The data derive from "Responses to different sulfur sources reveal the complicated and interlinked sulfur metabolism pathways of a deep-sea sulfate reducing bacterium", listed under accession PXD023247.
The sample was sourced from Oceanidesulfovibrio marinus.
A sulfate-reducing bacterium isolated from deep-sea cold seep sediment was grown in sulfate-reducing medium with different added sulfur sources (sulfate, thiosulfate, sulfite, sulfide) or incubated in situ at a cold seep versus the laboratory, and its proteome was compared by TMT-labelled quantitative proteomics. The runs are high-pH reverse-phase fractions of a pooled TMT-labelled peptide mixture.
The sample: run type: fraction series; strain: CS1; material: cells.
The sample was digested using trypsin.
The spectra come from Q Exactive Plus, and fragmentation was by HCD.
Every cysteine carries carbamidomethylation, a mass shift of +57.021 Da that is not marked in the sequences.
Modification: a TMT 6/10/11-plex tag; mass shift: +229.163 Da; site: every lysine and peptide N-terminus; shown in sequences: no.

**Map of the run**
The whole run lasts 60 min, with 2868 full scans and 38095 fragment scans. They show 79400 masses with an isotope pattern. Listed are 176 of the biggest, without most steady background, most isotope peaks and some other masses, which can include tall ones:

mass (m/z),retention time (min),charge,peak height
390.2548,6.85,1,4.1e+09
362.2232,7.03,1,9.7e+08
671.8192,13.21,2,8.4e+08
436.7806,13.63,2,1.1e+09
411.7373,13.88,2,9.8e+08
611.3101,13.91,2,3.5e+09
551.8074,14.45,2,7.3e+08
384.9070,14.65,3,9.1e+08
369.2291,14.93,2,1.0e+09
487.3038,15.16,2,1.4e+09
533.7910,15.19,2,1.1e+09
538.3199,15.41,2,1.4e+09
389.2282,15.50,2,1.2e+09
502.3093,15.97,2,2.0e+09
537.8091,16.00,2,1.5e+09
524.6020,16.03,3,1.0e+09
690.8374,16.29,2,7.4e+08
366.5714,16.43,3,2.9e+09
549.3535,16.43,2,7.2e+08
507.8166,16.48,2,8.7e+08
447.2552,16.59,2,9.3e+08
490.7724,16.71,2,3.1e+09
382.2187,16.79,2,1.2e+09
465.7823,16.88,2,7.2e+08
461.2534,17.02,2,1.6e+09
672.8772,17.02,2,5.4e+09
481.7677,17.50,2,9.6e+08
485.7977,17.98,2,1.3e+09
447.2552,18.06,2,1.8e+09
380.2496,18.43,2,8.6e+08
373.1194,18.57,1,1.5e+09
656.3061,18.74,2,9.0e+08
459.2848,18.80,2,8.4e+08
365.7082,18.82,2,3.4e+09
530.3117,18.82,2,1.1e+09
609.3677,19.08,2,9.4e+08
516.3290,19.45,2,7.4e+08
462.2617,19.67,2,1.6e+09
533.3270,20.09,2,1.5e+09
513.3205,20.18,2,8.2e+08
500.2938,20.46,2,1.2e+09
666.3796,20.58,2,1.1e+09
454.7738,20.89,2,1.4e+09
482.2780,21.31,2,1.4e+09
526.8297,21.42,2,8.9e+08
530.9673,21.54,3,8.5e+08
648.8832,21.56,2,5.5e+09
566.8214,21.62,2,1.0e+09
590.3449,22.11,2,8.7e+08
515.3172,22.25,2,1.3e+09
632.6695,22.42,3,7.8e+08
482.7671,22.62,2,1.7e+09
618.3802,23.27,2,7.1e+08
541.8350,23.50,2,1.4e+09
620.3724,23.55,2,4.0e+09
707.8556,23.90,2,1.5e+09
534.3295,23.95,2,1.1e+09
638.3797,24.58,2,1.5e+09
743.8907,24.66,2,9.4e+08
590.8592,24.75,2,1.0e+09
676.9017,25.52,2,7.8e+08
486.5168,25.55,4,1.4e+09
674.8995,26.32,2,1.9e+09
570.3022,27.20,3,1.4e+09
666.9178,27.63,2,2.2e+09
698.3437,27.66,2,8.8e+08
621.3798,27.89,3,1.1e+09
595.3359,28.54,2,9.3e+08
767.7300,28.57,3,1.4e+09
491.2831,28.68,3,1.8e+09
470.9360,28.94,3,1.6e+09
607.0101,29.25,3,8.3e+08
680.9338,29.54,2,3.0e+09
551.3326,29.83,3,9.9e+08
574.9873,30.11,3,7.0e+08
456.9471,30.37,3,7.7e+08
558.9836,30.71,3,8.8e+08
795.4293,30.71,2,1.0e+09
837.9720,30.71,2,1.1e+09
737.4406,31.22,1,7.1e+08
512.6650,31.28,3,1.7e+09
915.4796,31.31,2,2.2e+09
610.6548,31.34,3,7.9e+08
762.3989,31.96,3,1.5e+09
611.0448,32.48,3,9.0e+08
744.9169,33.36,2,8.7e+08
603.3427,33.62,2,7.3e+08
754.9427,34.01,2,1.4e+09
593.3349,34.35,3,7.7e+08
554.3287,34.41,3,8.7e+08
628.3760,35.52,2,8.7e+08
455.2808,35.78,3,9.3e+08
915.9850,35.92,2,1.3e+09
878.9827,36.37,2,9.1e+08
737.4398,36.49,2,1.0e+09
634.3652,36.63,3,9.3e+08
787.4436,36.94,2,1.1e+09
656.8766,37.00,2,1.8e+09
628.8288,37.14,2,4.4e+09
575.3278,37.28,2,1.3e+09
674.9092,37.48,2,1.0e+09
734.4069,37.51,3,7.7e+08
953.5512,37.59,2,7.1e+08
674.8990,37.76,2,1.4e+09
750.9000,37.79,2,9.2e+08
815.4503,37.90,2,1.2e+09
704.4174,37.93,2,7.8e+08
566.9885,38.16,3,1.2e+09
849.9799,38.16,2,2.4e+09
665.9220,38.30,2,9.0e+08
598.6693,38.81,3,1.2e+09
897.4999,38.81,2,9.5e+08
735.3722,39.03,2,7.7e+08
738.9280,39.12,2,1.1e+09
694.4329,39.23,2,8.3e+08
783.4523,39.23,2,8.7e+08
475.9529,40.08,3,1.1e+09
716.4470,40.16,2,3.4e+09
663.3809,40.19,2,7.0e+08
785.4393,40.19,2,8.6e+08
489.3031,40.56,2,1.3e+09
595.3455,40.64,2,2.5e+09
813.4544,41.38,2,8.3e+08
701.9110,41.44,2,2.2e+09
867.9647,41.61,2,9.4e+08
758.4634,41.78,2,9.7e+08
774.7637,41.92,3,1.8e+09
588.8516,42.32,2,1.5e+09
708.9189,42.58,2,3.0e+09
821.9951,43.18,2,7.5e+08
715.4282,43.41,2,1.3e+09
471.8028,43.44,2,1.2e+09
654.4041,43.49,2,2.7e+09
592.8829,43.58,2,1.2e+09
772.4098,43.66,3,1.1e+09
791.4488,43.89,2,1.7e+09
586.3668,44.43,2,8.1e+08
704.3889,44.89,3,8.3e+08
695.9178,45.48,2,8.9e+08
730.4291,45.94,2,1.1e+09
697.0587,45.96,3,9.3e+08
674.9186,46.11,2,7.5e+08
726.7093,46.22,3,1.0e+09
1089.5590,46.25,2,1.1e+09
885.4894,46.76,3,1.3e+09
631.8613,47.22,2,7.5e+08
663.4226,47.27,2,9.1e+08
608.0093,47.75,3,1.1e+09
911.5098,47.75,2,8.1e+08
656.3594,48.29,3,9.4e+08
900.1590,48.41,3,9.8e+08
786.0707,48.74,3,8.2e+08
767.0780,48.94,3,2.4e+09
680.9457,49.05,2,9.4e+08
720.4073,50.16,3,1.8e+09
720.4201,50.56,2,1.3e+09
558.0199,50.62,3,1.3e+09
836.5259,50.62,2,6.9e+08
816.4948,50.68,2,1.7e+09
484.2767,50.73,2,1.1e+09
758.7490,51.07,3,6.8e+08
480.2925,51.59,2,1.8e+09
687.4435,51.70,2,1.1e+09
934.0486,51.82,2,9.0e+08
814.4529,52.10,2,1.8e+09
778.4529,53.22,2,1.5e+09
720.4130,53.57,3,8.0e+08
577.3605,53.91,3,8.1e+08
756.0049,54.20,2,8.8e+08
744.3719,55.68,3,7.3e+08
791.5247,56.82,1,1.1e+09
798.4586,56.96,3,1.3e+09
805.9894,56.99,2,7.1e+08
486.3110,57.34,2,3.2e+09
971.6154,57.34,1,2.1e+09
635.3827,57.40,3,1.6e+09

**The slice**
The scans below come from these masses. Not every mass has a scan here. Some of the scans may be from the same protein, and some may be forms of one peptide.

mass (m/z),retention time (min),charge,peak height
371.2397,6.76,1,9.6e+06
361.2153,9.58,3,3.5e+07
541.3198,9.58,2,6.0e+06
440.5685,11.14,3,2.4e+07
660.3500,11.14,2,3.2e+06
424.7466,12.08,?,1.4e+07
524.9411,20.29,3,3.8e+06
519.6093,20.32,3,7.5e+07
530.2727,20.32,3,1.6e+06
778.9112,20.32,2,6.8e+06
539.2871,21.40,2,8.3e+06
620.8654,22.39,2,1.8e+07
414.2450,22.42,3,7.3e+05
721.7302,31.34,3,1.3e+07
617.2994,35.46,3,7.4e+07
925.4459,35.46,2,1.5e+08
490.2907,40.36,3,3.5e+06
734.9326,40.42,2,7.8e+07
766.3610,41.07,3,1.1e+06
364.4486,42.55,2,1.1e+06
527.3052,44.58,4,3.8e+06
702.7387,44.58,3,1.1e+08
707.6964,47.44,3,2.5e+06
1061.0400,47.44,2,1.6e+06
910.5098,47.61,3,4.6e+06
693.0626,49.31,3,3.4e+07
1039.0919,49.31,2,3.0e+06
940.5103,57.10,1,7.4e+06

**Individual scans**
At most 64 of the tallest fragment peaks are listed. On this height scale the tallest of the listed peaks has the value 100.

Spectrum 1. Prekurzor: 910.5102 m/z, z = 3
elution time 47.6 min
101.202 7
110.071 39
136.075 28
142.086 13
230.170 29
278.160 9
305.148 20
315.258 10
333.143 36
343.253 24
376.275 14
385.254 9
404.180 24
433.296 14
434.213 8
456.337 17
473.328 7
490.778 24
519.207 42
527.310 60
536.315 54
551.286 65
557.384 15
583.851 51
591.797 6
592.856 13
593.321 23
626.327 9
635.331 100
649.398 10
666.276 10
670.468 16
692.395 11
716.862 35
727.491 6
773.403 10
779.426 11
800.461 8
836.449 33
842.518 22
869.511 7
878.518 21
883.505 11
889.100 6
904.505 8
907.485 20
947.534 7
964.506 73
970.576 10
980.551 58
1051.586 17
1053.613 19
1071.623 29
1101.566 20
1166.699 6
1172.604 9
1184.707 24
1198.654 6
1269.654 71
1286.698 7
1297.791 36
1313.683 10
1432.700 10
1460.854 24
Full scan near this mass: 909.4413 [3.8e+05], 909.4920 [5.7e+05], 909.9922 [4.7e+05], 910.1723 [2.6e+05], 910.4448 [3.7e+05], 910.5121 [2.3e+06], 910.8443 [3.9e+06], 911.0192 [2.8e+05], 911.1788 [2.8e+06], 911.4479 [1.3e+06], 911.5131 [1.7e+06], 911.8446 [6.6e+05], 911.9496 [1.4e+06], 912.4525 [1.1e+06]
Assigned peaks:
y1: 376.275
y2: 433.296
y3: 593.321
y4: 692.395
y5: 779.426
y6: 836.449
y7: 907.485
y8: 964.506
y9: 1101.566
y9(2+): 551.286
y10: 1172.604
y11: 1269.654
y11(2+): 635.331
y12(2+): 716.862
y13(2+): 773.403
b1: 343.253
b2: 456.337
b3: 557.384
b4: 670.468
b5: 727.491
b6: 842.518
b7: 970.576
b8: 1071.623
b9: 1184.707
b10: 1297.791
b11: 1460.854
b14(2+): 883.505
b16(2+): 947.534
y11-18(2+): 626.327
b8-18: 1053.613
b9-18: 1166.699
a1: 315.258
precursor-18(3+): 904.505
internal-PAHGA: 434.213
imm H: 110.071
imm Y: 136.075
cleaved tag: 230.170
Best hit: ILTLGDQTILYPAHGAGSVCGK
Reliability: 0.99

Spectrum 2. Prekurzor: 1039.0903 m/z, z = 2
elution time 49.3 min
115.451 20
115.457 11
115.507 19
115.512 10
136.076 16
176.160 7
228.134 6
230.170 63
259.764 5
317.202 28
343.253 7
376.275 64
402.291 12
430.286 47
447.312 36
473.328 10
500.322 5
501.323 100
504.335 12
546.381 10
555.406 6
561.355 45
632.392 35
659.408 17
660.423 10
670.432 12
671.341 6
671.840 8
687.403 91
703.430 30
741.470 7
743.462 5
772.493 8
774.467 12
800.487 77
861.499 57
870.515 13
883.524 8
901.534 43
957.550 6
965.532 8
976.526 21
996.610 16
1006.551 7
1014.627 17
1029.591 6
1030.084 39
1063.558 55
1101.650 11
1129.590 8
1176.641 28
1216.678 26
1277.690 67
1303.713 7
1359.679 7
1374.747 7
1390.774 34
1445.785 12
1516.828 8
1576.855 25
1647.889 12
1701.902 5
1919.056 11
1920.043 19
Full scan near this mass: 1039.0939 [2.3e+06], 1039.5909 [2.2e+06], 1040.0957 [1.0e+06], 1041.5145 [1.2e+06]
Assigned peaks:
y1: 376.275
y2: 504.335
y3: 561.355
y4: 632.392
y5: 703.430
y6: 774.467
y7: 861.499
y8: 976.526
y9: 1063.558
y10: 1176.641
y11: 1277.690
y12: 1390.774
y13: 1576.855
y14: 1647.889
b1: 317.202
b2: 430.286
b3: 501.323
b4: 687.403
b5: 800.487
b6: 901.534
b7: 1014.627
b8: 1101.650
b9: 1216.678
b10: 1303.713
b11: 1374.747
b12: 1445.785
b13: 1516.828
b15: 1701.902
b6-18: 883.524
b7-18: 996.610
a2: 402.291
a3: 473.328
a4: 659.408
a5: 772.493
precursor-18(2+): 1030.084
cleaved tag: 230.170
Best hit: SLAWITLSDSAAAGQK
Reliability: 0.99

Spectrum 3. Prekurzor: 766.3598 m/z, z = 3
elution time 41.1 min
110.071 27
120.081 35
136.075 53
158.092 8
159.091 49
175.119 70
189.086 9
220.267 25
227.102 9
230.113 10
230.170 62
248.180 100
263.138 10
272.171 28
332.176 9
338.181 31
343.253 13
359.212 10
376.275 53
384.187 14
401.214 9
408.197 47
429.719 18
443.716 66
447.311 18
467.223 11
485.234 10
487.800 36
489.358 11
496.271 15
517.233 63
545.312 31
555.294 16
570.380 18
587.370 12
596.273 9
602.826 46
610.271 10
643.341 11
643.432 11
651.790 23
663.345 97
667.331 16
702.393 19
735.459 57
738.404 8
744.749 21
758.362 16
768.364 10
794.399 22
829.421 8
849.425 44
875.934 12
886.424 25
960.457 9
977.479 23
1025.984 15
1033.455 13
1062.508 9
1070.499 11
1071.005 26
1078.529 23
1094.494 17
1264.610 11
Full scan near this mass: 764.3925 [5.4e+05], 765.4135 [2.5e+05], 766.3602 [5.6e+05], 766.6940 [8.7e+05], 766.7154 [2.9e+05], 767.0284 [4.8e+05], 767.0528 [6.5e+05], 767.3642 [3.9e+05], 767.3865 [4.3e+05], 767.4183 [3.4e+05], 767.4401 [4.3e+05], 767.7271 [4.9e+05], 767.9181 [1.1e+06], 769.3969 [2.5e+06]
Assigned peaks:
y1: 175.119
y2: 338.181
y3: 467.223
y5: 663.345
y5(2+): 332.176
y6: 849.425
y7: 977.479
y8: 1078.529
y9: 1264.610
b1: 359.212
b2: 496.271
b3: 643.341
b4: 758.362
b5(2+): 408.197
b6: 886.424
b6(2+): 443.716
b7: 1033.455
b7(2+): 517.233
b8(2+): 610.271
y1-17: 158.092
y7-17: 960.457
b9-18(2+): 651.790
internal-TQ: 230.113
imm H: 110.071
imm F: 120.081
imm Y: 136.075
imm W: 159.091
cleaved tag: 230.170
Best hit: EHFDGAM[Oxidation]WTQWPVEYR
Reliability: 0.99

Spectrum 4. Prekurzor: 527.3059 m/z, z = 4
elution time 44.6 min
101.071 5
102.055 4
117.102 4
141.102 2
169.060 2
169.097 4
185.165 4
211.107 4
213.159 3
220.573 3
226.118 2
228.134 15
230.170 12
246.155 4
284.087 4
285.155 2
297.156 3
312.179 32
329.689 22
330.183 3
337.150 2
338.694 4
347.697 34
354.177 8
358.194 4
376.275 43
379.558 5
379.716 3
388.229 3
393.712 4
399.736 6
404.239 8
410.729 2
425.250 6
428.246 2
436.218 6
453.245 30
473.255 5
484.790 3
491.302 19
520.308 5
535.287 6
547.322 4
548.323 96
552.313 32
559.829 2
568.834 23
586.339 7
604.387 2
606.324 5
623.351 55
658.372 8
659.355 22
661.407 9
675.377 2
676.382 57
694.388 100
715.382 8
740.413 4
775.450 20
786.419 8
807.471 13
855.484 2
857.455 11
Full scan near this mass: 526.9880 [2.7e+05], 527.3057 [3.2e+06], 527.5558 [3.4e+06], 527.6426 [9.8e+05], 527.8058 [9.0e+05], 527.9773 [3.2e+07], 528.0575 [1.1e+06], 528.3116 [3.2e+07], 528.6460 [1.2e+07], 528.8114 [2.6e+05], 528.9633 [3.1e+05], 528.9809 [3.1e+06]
Assigned peaks:
y1: 376.275
y2: 491.302
y2(2+): 246.155
y3: 604.387
y4: 661.407
y5(2+): 399.736
y6: 855.484
y6(2+): 428.246
y7(2+): 484.790
y8(2+): 520.308
y9(2+): 568.834
y9(3+): 379.558
b2: 473.255
b3: 586.339
b4: 715.382
b5: 786.419
b6: 857.455
y9-18(2+): 559.829
imm E: 102.055
cleaved tag: 230.170
Best hit: ENLEAALPALGHGLDK
Reliability: 0.99

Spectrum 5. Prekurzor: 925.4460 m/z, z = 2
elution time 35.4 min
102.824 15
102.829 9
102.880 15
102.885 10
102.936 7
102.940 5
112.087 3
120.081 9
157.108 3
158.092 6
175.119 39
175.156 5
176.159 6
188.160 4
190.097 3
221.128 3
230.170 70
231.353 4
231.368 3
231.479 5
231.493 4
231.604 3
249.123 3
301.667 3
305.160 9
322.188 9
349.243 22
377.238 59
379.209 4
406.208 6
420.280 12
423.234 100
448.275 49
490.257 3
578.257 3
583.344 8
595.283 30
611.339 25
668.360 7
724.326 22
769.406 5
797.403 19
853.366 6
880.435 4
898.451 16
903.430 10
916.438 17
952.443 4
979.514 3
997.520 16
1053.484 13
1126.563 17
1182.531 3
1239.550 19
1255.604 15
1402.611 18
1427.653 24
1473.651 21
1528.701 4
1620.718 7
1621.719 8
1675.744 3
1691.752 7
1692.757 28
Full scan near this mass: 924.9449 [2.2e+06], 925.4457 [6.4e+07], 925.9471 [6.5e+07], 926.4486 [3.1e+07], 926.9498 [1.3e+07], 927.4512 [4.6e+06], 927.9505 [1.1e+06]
Assigned peaks:
y1: 175.119
y2: 322.188
y3: 423.234
y5: 595.283
y6: 724.326
y7: 853.366
y8: 952.443
y9: 1053.484
y10: 1182.531
y11: 1239.550
y12: 1402.611
y13: 1473.651
b1: 377.238
b2: 448.275
b3: 611.339
b4: 668.360
b5: 797.403
b6: 898.451
b7: 997.520
b8: 1126.563
b9: 1255.604
b11: 1427.653
b12: 1528.701
y1-18: 157.108
y1-17: 158.092
y2-17: 305.160
y3-17: 406.208
y5-17: 578.257
b6-18: 880.435
b7-18: 979.514
a1: 349.243
a2: 420.280
a3: 583.344
a5: 769.406
precursor-18(2+): 916.438
internal-TF-28: 221.128
internal-TF: 249.123
imm R-17: 112.087
imm F: 120.081
cleaved tag: 230.170
Best hit: FAYGETVEEGDTFR
Reliability: 0.99

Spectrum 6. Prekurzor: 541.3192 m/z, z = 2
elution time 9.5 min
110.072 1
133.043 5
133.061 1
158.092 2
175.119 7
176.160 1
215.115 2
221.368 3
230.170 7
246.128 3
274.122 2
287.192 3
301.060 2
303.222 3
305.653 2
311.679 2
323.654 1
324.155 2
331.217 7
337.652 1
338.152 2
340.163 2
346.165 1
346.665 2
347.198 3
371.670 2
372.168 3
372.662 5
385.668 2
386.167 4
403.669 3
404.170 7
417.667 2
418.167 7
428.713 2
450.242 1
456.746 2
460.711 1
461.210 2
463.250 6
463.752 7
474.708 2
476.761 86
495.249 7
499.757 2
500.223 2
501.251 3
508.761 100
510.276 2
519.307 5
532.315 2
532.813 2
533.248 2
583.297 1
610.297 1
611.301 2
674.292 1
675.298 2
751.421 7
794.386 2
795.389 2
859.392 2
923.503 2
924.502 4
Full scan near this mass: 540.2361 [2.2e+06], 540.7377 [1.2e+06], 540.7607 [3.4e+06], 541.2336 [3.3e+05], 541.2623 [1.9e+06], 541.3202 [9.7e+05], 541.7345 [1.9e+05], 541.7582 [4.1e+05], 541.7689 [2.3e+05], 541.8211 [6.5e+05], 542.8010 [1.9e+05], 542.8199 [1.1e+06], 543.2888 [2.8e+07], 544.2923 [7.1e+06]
Assigned peaks:
y1: 175.119
y7: 751.421
b1: 331.217
b4(2+): 311.679
b5(2+): 347.198
y1-17: 158.092
a1: 303.222
precursor-18(2+): 532.315
imm H: 110.072
cleaved tag: 230.170
precursor-18(2+) iso1: 532.813
Best hit: TPHGALTR
Reliability: 0.90

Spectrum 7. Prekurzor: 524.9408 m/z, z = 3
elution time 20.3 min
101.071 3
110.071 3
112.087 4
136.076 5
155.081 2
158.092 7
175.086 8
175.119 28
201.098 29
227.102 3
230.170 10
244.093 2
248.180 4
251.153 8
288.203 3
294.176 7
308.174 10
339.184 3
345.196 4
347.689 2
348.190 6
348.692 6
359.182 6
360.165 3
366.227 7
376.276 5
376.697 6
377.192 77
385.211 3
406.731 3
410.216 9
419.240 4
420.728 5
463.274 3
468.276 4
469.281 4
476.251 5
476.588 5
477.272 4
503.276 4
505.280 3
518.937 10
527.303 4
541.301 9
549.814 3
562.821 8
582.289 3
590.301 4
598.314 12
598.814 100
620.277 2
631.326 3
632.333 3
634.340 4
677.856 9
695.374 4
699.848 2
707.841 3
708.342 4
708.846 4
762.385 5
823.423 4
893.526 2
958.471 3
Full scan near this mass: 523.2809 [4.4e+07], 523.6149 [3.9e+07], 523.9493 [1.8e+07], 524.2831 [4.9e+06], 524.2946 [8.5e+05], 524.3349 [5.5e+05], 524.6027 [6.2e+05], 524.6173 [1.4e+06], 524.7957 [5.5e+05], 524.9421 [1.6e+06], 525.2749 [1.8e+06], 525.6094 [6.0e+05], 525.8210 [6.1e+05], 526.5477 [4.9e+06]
Assigned peaks:
y1: 175.119
y2: 377.192
y4: 620.277
y8: 958.471
b1: 345.196
b2(2+): 251.153
b3(2+): 308.174
b5(2+): 385.211
b6(2+): 420.728
b7(2+): 477.272
b8(2+): 541.301
b9(2+): 598.814
b10(2+): 699.848
y1-17: 158.092
y2-18: 359.182
y2-17: 360.165
b3-17: 598.314
b4-17(2+): 348.190
b5-17(2+): 376.697
b6-17: 823.423
b9-17(2+): 590.301
precursor-18(3+): 518.937
internal-PG: 155.081
internal-QD: 244.093
internal-PGALQD: 582.289
imm Q: 101.071
imm R-17: 112.087
cleaved tag: 230.170
Best hit: DRNPGALQDW[Oxidation]R
Reliability: 0.90

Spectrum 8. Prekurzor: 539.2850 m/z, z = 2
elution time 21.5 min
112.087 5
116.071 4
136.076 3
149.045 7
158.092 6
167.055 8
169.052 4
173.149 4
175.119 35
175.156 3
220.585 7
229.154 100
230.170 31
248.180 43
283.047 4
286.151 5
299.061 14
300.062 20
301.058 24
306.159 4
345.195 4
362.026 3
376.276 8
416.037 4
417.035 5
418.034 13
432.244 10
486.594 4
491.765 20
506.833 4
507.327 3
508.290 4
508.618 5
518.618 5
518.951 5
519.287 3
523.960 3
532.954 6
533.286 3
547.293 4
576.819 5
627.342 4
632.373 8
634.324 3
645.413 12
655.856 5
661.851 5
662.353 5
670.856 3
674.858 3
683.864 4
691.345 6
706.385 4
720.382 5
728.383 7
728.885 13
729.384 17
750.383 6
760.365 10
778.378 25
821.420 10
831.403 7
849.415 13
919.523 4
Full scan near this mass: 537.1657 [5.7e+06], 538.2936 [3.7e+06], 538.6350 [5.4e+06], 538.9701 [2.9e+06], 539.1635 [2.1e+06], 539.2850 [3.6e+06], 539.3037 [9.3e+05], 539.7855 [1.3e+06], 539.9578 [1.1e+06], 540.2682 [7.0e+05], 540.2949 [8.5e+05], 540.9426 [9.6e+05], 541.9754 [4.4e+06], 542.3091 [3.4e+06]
Assigned peaks:
y2: 229.154
b1: 345.195
b3: 547.293
b4: 634.324
b5: 691.345
b6: 778.378
b7: 849.415
b6-18: 760.365
b7-18: 831.403
a6: 750.383
a7: 821.420
cleaved tag: 230.170
Best hit: DTTSGSAPL
Reliability: 0.99

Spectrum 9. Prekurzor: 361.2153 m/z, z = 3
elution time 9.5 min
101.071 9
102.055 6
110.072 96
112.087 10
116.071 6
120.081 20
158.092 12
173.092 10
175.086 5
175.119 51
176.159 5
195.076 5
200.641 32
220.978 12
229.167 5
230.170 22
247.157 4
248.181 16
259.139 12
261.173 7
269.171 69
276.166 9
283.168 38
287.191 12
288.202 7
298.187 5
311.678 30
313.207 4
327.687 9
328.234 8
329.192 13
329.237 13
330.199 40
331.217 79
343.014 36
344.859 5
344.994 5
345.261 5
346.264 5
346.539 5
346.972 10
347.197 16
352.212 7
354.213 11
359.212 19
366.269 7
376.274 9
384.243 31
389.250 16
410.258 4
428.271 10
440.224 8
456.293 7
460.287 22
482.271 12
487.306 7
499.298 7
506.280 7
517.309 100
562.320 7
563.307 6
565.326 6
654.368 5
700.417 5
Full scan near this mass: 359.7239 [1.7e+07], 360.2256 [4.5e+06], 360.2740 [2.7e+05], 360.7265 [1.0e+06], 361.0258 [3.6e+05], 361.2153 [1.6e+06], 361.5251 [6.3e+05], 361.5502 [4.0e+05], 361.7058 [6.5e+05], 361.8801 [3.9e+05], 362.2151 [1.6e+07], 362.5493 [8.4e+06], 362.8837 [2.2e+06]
The same neutral mass as scan 6, in a different charge state and at about the same time. The peaks in common include scan 6's b1, b4(2+), b5(2+) and y1.
Assigned peaks:
y1: 175.119
y2: 276.166
y3: 389.250
y4: 460.287
y5: 517.309
y6: 654.368
y6(2+): 327.687
b1: 331.217
b2: 428.271
b3: 565.326
b3(2+): 283.168
b4(2+): 311.678
b5(2+): 347.197
y1-17: 158.092
y2-17: 259.139
y5-18: 499.298
b2-18: 410.258
imm H: 110.072
imm R-17: 112.087
cleaved tag: 230.170
Best hit: TPHGALTR
Reliability: 0.99

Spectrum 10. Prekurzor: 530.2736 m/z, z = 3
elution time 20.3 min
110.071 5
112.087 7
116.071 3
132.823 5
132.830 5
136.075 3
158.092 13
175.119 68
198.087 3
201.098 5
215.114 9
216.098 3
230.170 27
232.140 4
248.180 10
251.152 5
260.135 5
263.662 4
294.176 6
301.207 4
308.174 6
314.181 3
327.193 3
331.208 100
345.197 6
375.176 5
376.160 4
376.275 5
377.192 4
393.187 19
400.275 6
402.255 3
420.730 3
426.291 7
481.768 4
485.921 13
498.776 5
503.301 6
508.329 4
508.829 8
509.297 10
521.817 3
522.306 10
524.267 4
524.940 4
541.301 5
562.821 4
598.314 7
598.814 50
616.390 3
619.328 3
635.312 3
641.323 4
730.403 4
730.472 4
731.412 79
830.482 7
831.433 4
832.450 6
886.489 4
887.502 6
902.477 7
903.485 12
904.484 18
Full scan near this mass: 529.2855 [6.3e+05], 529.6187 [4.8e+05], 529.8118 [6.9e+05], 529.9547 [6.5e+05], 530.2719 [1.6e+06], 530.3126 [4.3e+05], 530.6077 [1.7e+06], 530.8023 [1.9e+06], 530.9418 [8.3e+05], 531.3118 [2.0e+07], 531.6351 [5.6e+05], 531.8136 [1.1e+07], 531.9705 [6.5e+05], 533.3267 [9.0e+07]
Relative to scan 7, the neutral mass is about 16.00 Da heavier. Shared peaks include that scan's b1, b2(2+), b3(2+), b6(2+), b8(2+), b9(2+) and y1. Shifted by that mass: that scan's y2 to 393.187.
Assigned peaks:
y1: 175.119
y2: 393.187
b1: 345.197
b2(2+): 251.152
b3(2+): 308.174
b6(2+): 420.730
b8(2+): 541.301
b9(2+): 598.814
y1-17: 158.092
y2-18: 375.176
y2-17: 376.160
b3-17: 598.314
precursor-18(3+): 524.267
imm R-17: 112.087
cleaved tag: 230.170
Best hit: DRNPGALQDW[Dioxidation]R
Reliability: 0.90

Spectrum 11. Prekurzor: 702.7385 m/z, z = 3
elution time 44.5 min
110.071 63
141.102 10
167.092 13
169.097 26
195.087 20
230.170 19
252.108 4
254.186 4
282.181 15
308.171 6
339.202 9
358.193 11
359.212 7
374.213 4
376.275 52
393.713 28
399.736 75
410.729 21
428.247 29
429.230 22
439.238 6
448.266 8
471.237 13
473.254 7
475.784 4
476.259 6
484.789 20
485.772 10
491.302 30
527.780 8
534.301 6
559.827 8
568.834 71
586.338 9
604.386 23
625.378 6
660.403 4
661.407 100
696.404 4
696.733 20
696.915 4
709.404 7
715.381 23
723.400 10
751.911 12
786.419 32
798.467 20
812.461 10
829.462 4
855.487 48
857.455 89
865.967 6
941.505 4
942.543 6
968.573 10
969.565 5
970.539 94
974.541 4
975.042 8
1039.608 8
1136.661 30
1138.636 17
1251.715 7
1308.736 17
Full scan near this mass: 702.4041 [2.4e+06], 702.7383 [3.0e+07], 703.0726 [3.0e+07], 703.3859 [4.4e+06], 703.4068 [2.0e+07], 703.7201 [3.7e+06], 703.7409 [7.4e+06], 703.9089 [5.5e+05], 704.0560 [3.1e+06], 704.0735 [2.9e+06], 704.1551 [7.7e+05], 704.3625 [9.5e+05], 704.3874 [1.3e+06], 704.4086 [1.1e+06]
The same neutral mass as scan 4, at another charge and at about the same time. Recurring here: scan 4's y2, y3, y4, y5(2+), y6, y6(2+), y7(2+) and y9(2+).
Assigned peaks:
y1: 376.275
y2: 491.302
y3: 604.386
y4: 661.407
y5: 798.467
y5(2+): 399.736
y6: 855.487
y6(2+): 428.247
y7: 968.573
y7(2+): 484.789
y8: 1039.608
y9: 1136.661
y9(2+): 568.834
y10(2+): 625.378
b1: 359.212
b2: 473.254
b3: 586.338
b4: 715.381
b5: 786.419
b6: 857.455
b7: 970.539
b9: 1138.636
b10: 1251.715
b11: 1308.736
b12(2+): 723.400
b13(2+): 751.911
b15(2+): 865.967
y7-18(2+): 475.784
y9-18(2+): 559.827
a6: 829.462
a7: 942.543
precursor-18(3+): 696.733
internal-PA-28: 141.102
internal-GH-28: 167.092
internal-PA: 169.097
internal-GH: 195.087
internal-GHG: 252.108
internal-ALP: 282.181
internal-LGH: 308.171
internal-PALG: 339.202
internal-PALGH: 476.259
imm H: 110.071
cleaved tag: 230.170
Best hit: ENLEAALPALGHGLDK
Reliability: 0.99

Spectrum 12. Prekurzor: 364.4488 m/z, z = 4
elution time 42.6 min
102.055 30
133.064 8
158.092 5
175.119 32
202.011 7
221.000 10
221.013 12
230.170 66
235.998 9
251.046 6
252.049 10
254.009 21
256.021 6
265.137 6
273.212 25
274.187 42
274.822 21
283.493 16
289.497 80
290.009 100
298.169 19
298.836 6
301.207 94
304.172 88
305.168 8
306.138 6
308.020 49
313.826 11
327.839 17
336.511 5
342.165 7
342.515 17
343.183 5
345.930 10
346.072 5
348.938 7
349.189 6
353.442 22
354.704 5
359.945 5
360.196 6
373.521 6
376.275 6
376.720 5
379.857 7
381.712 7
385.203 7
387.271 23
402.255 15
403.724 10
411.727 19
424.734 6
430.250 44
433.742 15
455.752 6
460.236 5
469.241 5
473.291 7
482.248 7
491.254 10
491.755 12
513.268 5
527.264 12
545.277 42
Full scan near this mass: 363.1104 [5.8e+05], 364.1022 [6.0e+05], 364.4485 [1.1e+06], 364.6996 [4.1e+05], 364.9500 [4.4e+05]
Assigned peaks: no ion series assigned
Best hit: not identified

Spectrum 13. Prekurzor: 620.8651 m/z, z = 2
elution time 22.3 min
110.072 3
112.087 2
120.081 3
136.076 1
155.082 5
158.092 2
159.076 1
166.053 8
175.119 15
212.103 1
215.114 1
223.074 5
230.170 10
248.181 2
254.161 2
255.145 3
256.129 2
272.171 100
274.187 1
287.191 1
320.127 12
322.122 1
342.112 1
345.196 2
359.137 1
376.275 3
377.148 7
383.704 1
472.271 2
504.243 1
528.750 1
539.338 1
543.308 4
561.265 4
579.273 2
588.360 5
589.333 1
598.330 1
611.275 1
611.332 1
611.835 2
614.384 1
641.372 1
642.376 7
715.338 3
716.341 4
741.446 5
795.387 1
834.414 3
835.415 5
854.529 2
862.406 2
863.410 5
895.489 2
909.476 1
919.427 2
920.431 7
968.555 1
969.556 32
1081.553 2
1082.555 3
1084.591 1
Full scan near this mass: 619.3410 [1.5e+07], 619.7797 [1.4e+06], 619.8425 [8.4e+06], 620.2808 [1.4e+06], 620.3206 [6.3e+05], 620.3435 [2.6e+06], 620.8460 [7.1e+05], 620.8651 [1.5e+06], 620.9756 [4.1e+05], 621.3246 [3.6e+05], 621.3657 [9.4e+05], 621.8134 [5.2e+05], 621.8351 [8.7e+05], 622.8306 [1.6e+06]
Assigned peaks:
y1: 175.119
y2: 272.171
b1: 287.191
b3: 472.271
b4: 543.308
b5: 642.376
b6: 741.446
b7: 854.529
b8: 969.556
y1-17: 158.092
y2-18: 254.161
y2-17: 255.145
a5: 614.384
imm R-17: 112.087
cleaved tag: 230.170
Best hit: GGQAVVIDPR
Reliability: 0.99

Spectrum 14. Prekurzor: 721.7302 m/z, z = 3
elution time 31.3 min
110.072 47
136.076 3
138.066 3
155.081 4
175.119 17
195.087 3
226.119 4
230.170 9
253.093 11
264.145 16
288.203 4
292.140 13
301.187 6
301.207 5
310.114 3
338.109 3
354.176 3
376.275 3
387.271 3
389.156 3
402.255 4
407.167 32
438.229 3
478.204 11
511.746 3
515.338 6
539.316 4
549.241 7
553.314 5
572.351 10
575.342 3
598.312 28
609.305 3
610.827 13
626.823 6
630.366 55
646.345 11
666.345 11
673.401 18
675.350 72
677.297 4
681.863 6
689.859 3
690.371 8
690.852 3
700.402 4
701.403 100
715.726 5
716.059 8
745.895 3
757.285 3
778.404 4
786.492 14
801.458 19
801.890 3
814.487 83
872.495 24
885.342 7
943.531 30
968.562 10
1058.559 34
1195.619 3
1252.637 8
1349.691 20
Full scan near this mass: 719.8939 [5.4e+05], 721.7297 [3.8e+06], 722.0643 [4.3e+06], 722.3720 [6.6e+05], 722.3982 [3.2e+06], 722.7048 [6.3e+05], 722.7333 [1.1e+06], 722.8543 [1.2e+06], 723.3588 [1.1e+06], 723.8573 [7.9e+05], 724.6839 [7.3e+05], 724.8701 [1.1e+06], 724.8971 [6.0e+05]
Assigned peaks:
y1: 175.119
y2: 288.203
y3: 387.271
y5: 572.351
y6: 673.401
y7: 801.458
y8: 872.495
y9: 943.531
y10: 1058.559
y11: 1195.619
y11(2+): 598.312
y12: 1252.637
y12(2+): 626.823
y13: 1349.691
y13(2+): 675.350
b1: 301.207
b2: 402.255
b3: 515.338
b4: 630.366
b5: 701.403
b6: 814.487
b8: 968.562
b9(2+): 553.314
b10(2+): 610.827
b11(2+): 646.345
b12(2+): 681.863
b13(2+): 745.895
y13-18(2+): 666.345
a6: 786.492
precursor-18(3+): 715.726
precursor-17(3+): 716.059
internal-PG: 155.081
internal-GH: 195.087
internal-HD: 253.093
internal-PGH: 292.140
internal-GHD: 310.114
internal-PGHD: 407.167
internal-PGHDA: 478.204
internal-PGHDAA: 549.241
imm H: 110.072
cleaved tag: 230.170
Best hit: ATLDAIPGHDAAQTGQVLR
Reliability: 0.99

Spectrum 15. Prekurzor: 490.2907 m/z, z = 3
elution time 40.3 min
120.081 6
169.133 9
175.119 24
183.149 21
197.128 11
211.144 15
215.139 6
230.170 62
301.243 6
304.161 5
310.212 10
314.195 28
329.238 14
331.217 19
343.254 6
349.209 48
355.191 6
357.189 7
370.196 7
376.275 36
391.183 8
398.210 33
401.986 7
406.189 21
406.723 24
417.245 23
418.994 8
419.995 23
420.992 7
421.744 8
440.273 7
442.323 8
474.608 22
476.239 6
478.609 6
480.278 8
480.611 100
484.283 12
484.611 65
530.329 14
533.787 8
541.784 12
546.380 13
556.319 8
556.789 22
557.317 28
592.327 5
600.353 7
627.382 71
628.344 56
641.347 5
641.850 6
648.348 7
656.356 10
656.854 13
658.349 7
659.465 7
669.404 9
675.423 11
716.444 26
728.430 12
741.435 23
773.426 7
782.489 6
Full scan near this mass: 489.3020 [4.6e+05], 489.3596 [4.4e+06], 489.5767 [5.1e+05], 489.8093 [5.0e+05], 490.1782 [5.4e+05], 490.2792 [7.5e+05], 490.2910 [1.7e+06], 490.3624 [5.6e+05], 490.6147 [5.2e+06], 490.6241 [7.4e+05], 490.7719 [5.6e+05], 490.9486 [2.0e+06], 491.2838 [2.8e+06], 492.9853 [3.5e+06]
Assigned peaks:
y1: 175.119
y2: 304.161
y3: 417.245
y4: 530.329
y5: 627.382
y5(2+): 314.195
y6: 728.430
b1: 331.217
b3: 557.317
b4: 628.344
b5: 741.435
a4: 600.353
precursor-18(3+): 484.283
precursor-17(3+): 484.611
cleaved tag: 230.170
Best hit: TPEALTPILER
Reliability: 0.99

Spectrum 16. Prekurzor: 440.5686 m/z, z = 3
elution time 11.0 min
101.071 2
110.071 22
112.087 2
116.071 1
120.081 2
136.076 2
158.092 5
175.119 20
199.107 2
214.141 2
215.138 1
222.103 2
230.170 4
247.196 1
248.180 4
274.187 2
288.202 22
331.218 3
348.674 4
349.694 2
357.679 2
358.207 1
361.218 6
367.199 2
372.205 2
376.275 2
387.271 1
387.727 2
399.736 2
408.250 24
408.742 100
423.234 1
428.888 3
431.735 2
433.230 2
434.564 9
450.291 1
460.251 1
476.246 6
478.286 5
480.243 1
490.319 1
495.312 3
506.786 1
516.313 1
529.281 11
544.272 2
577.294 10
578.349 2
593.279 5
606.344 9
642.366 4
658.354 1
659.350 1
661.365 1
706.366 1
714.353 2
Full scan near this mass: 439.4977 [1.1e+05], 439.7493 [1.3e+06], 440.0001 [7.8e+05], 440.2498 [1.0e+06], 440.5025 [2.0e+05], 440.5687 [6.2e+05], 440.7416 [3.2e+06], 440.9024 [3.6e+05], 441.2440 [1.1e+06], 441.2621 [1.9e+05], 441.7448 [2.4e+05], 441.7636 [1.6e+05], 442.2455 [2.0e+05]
Assigned peaks:
y1: 175.119
y2: 274.187
y3: 361.218
y4: 476.246
y5: 577.294
y6: 714.353
y6(2+): 357.679
b1: 331.218
b2: 478.286
b3: 606.344
b4(2+): 372.205
b6(2+): 480.243
y1-17: 158.092
y6-18(2+): 348.674
a2: 450.291
a3: 578.349
precursor-18(3+): 434.564
imm Q: 101.071
imm H: 110.071
imm R-17: 112.087
imm F: 120.081
cleaved tag: 230.170
Best hit: TFQHTDSVR
Reliability: 0.99

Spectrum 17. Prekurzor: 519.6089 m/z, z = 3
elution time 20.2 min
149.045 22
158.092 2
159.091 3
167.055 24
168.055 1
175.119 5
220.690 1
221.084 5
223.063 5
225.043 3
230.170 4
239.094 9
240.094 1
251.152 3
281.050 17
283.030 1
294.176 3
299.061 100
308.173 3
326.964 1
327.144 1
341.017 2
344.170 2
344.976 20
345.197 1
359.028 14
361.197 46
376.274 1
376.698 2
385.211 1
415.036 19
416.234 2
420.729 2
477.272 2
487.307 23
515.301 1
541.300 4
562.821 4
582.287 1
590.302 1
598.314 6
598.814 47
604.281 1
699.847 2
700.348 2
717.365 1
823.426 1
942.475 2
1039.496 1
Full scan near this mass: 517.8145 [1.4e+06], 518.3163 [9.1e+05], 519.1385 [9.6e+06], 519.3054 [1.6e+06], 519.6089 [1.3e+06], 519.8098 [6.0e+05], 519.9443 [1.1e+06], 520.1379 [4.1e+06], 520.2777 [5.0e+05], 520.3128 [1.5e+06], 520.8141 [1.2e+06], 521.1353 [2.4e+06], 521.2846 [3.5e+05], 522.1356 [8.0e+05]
Relative to scan 7, this peptide measures about 16.00 Da lighter. Recurring here: that scan's b2(2+), b3(2+), b5(2+), b6(2+), b7(2+), b8(2+), b9(2+) and y1. Shifted by that mass: that scan's y2 to 361.197, y4 to 604.281, y8 to 942.475.
Assigned peaks:
y1: 175.119
y2: 361.197
y4: 604.281
y5: 717.365
y8: 942.475
b1: 345.197
b2(2+): 251.152
b3(2+): 308.173
b5(2+): 385.211
b6(2+): 420.729
b7(2+): 477.272
b8(2+): 541.300
b9(2+): 598.814
y1-17: 158.092
y2-17: 344.170
y9-17: 1039.496
b3-17: 598.314
b5-17(2+): 376.698
b6-17: 823.426
b9-17(2+): 590.302
internal-PGALQD: 582.287
imm W: 159.091
cleaved tag: 230.170
Best hit: DRNPGALQDWR
Reliability: 0.99

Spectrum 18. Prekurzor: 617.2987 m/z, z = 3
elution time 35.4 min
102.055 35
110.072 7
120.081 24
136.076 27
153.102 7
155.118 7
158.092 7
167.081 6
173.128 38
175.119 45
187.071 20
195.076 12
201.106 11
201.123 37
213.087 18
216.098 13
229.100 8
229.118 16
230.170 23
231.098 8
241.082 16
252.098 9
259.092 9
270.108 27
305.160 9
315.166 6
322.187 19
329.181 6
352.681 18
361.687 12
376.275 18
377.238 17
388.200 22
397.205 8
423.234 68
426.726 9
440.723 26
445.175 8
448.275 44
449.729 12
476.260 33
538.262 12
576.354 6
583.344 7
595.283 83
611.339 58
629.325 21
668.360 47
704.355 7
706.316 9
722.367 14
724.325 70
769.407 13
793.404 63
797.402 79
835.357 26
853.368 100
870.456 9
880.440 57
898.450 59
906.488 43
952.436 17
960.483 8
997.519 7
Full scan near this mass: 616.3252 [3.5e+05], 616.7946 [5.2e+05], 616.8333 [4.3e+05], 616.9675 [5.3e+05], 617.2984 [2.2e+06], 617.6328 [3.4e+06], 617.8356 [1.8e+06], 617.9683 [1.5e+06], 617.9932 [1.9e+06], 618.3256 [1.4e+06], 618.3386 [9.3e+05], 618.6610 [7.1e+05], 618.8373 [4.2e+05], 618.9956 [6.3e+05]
Same neutral mass as scan 5, at another charge and at about the same time. Recurring here: that scan's b7, y1, y2, y3, y5, y6, y7 and y8.
Assigned peaks:
y1: 175.119
y2: 322.187
y3: 423.234
y4: 538.262
y5: 595.283
y6: 724.325
y7: 853.368
y8: 952.436
b1: 377.238
b2: 448.275
b3: 611.339
b4: 668.360
b5: 797.402
b6: 898.450
b7: 997.519
y1-17: 158.092
y2-17: 305.160
y6-18: 706.316
y7-18: 835.357
b6-18: 880.440
a3: 583.344
a5: 769.407
a6: 870.456
internal-TV-28: 173.128
internal-GE: 187.071
internal-TV: 201.123
internal-ET-18: 213.087
internal-VE: 229.118
internal-ET: 231.098
internal-EE-18: 241.082
internal-EE: 259.092
imm E: 102.055
imm F: 120.081
imm Y: 136.076
cleaved tag: 230.170
Best hit: FAYGETVEEGDTFR
Reliability: 0.99

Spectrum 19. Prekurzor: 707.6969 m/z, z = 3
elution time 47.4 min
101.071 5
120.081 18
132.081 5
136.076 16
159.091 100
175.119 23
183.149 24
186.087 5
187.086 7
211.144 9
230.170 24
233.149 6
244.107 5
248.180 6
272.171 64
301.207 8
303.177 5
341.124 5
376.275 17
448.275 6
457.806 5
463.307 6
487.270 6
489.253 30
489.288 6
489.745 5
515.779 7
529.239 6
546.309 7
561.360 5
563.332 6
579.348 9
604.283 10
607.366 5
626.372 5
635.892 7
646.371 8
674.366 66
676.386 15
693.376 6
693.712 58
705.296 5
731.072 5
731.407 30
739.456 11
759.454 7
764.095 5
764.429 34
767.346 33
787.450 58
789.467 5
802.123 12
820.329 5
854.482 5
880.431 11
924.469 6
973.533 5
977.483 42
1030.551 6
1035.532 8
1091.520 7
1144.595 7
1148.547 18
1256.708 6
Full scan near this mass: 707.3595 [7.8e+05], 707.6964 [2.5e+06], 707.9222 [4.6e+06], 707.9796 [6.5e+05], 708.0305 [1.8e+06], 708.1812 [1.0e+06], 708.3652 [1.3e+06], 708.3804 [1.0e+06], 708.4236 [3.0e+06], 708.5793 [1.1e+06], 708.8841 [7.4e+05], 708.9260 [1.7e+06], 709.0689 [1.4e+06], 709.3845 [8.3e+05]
Assigned peaks:
y1: 175.119
y2: 303.177
y3: 489.253
y4: 604.283
y5: 767.346
y6: 880.431
y7: 977.483
y8: 1091.520
y9: 1148.547
b3: 489.288
b4: 546.309
b5: 674.366
b6: 787.450
b7: 973.533
b8: 1030.551
b9: 1144.595
a5: 646.371
a6: 759.454
internal-PI-28: 183.149
internal-GQ: 186.087
internal-PI: 211.144
internal-WG: 244.107
imm Q: 101.071
imm Y: 136.076
imm W: 159.091
cleaved tag: 230.170
Best hit: SATGQLWGNPIYDWQR
Reliability: 0.99

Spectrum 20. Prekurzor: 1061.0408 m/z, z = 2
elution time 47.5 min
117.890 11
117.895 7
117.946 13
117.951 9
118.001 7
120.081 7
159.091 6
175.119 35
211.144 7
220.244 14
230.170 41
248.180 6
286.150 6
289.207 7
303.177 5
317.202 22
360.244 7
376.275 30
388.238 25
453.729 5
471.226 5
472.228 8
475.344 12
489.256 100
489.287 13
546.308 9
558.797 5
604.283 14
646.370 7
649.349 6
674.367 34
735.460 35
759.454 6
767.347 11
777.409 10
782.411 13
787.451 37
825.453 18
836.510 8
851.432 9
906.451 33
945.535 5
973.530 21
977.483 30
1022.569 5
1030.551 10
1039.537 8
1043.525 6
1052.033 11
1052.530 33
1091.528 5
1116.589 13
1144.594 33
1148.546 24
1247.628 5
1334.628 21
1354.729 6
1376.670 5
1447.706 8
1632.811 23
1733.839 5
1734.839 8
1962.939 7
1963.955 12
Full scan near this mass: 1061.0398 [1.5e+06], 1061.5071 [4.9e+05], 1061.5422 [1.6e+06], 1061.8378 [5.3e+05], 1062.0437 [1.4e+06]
The same neutral mass as scan 19, in a different charge state and at about the same time. Shared peaks include scan 19's y1, y2, y3, y4, y5, y7, y8 and y9.
Assigned peaks:
y1: 175.119
y2: 303.177
y3: 489.256
y4: 604.283
y5: 767.347
y7: 977.483
y8: 1091.528
y9: 1148.546
y10: 1334.628
y11: 1447.706
y14: 1733.839
b1: 317.202
b2: 388.238
b3: 489.287
b4: 546.308
b5: 674.367
b6: 787.451
b7: 973.530
b8: 1030.551
b9: 1144.594
b11: 1354.729
b13: 1632.811
y2-17: 286.150
y3-17: 472.228
a1: 289.207
a2: 360.244
a5: 646.370
a6: 759.454
a7: 945.535
precursor-18(2+): 1052.033
precursor-17(2+): 1052.530
internal-PI: 211.144
imm W: 159.091
cleaved tag: 230.170
y14 iso1: 1734.839
Best hit: SATGQLWGNPIYDWQR
Reliability: 0.99

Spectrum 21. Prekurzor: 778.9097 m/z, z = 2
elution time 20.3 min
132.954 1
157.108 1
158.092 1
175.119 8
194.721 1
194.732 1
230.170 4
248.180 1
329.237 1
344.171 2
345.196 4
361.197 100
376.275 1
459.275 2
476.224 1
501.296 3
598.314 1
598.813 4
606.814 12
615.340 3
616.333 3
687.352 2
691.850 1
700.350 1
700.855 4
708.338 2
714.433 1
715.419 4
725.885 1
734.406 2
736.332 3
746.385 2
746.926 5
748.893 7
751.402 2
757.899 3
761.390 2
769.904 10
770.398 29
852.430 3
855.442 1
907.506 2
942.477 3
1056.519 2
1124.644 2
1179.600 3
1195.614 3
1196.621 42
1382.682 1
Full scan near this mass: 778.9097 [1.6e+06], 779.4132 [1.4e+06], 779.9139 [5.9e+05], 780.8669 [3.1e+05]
The same neutral mass as scan 17, at another charge and at about the same time. Recurring here: scan 17's b1, b9(2+), y1, y2 and y8.
Assigned peaks:
y1: 175.119
y2: 361.197
y3: 476.224
y8: 942.477
y9: 1056.519
y10(2+): 606.814
b1: 345.196
b2: 501.296
b3: 615.340
b9: 1196.621
b9(2+): 598.813
b10(2+): 691.850
y1-18: 157.108
y1-17: 158.092
y2-17: 344.171
b3-17: 598.314
b5-18: 751.402
b9-17: 1179.600
precursor-18(2+): 769.904
precursor-17(2+): 770.398
cleaved tag: 230.170
Best hit: DRNPGALQDWR
Reliability: 0.99

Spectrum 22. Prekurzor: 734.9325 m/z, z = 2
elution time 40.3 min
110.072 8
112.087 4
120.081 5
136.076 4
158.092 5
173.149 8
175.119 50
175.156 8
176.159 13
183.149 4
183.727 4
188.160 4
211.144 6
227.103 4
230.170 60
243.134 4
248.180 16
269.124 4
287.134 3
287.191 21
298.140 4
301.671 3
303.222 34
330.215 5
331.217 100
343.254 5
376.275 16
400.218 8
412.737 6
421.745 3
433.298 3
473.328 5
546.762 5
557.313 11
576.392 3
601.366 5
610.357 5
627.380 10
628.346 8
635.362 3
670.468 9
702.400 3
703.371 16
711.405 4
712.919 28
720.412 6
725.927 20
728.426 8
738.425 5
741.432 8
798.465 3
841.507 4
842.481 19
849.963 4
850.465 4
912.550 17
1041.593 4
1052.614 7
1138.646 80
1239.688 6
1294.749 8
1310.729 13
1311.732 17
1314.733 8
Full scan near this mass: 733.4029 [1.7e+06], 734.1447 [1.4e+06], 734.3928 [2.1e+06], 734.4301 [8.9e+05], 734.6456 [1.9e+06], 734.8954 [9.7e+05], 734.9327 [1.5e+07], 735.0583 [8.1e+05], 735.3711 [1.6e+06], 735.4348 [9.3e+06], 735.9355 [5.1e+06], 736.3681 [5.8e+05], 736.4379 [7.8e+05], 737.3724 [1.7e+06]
Same neutral mass as scan 15, in a different charge state and at about the same time. Recurring here: that scan's b1, b3, b4, b5, y1, y5 and y6.
Assigned peaks:
y1: 175.119
y5: 627.380
y6: 728.426
y7: 841.507
y8: 912.550
y9: 1041.593
y10: 1138.646
b1: 331.217
b3: 557.313
b4: 628.346
b5: 741.432
b6: 842.481
b8: 1052.614
b10: 1294.749
y1-17: 158.092
y2-17: 287.134
y3-17: 400.218
y5-17: 610.357
y6-17: 711.405
a1: 303.222
precursor-18(2+): 725.927
internal-PI-28: 183.149
internal-PI: 211.144
internal-PE: 227.103
internal-LE: 243.134
internal-PEA: 298.140
imm R-17: 112.087
cleaved tag: 230.170
Best hit: TPEALTPILER
Reliability: 0.99

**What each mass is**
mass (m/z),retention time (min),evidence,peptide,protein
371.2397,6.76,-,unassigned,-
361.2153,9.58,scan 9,TPHGALTR,Molybdopterin adenylyltransferase (A0A6P1ZM72)
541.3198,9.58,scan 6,TPHGALTR,Molybdopterin adenylyltransferase (A0A6P1ZM72)
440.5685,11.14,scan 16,TFQHTDSVR,malQ
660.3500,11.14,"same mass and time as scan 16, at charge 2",TFQHTDSVR,malQ
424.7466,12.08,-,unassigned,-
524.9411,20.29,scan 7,DRNPGALQDW[Oxidation]R,malQ
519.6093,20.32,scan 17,DRNPGALQDWR,malQ
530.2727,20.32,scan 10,DRNPGALQDW[Dioxidation]R,malQ
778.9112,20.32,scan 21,DRNPGALQDWR,malQ
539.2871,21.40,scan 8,DTTSGSAPL,MBL fold metallo-hydrolase (A0ABX6NMV6)
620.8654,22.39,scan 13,GGQAVVIDPR,MBL fold metallo-hydrolase (A0ABX6NMV6)
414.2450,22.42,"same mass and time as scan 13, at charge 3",GGQAVVIDPR,MBL fold metallo-hydrolase (A0ABX6NMV6)
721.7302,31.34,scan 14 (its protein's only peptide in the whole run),ATLDAIPGHDAAQTGQVLR,Uncharacterized protein (A0ABX6NAV4) (rests on one peptide)
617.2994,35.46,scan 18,FAYGETVEEGDTFR,MBL fold metallo-hydrolase (A0ABX6NMV6)
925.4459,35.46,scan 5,FAYGETVEEGDTFR,MBL fold metallo-hydrolase (A0ABX6NMV6)
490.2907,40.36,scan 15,TPEALTPILER,Molybdopterin adenylyltransferase (A0A6P1ZM72)
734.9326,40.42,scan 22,TPEALTPILER,Molybdopterin adenylyltransferase (A0A6P1ZM72)
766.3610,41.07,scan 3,EHFDGAM[Oxidation]WTQWPVEYR,malQ
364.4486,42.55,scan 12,unassigned,-
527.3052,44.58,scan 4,ENLEAALPALGHGLDK,Molybdopterin adenylyltransferase (A0A6P1ZM72)
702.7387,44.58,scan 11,ENLEAALPALGHGLDK,Molybdopterin adenylyltransferase (A0A6P1ZM72)
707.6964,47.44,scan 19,SATGQLWGNPIYDWQR,malQ
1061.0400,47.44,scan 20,SATGQLWGNPIYDWQR,malQ
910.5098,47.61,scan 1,ILTLGDQTILYPAHGAGSVCGK,MBL fold metallo-hydrolase (A0ABX6NMV6)
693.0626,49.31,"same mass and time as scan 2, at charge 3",SLAWITLSDSAAAGQK,Molybdopterin adenylyltransferase (A0A6P1ZM72)
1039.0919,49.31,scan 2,SLAWITLSDSAAAGQK,Molybdopterin adenylyltransferase (A0A6P1ZM72)
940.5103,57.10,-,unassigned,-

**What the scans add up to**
- Scans 1, 5, 8, 13 and 18: 4 peptides of MBL fold metallo-hydrolase (E8L03_16055, A0ABX6NMV6). These scans cover residues 21-30, 82-95, 120-128 and 166-187 of its 456 residues.
- Scans 2, 4, 6, 9, 11, 15 and 22: 4 peptides of Molybdopterin adenylyltransferase (DQK91_01535, A0A6P1ZM72). These scans cover residues 73-88, 151-161, 178-185 and 208-223 of its 234 residues.
- Scans 3, 7, 10, 16, 17, 19, 20 and 21: 4 peptides of 4-alpha-glucanotransferase (malQ, A0ABX6NGN0). These scans cover residues 152-178, 255-270 and 286-294 of its 504 residues.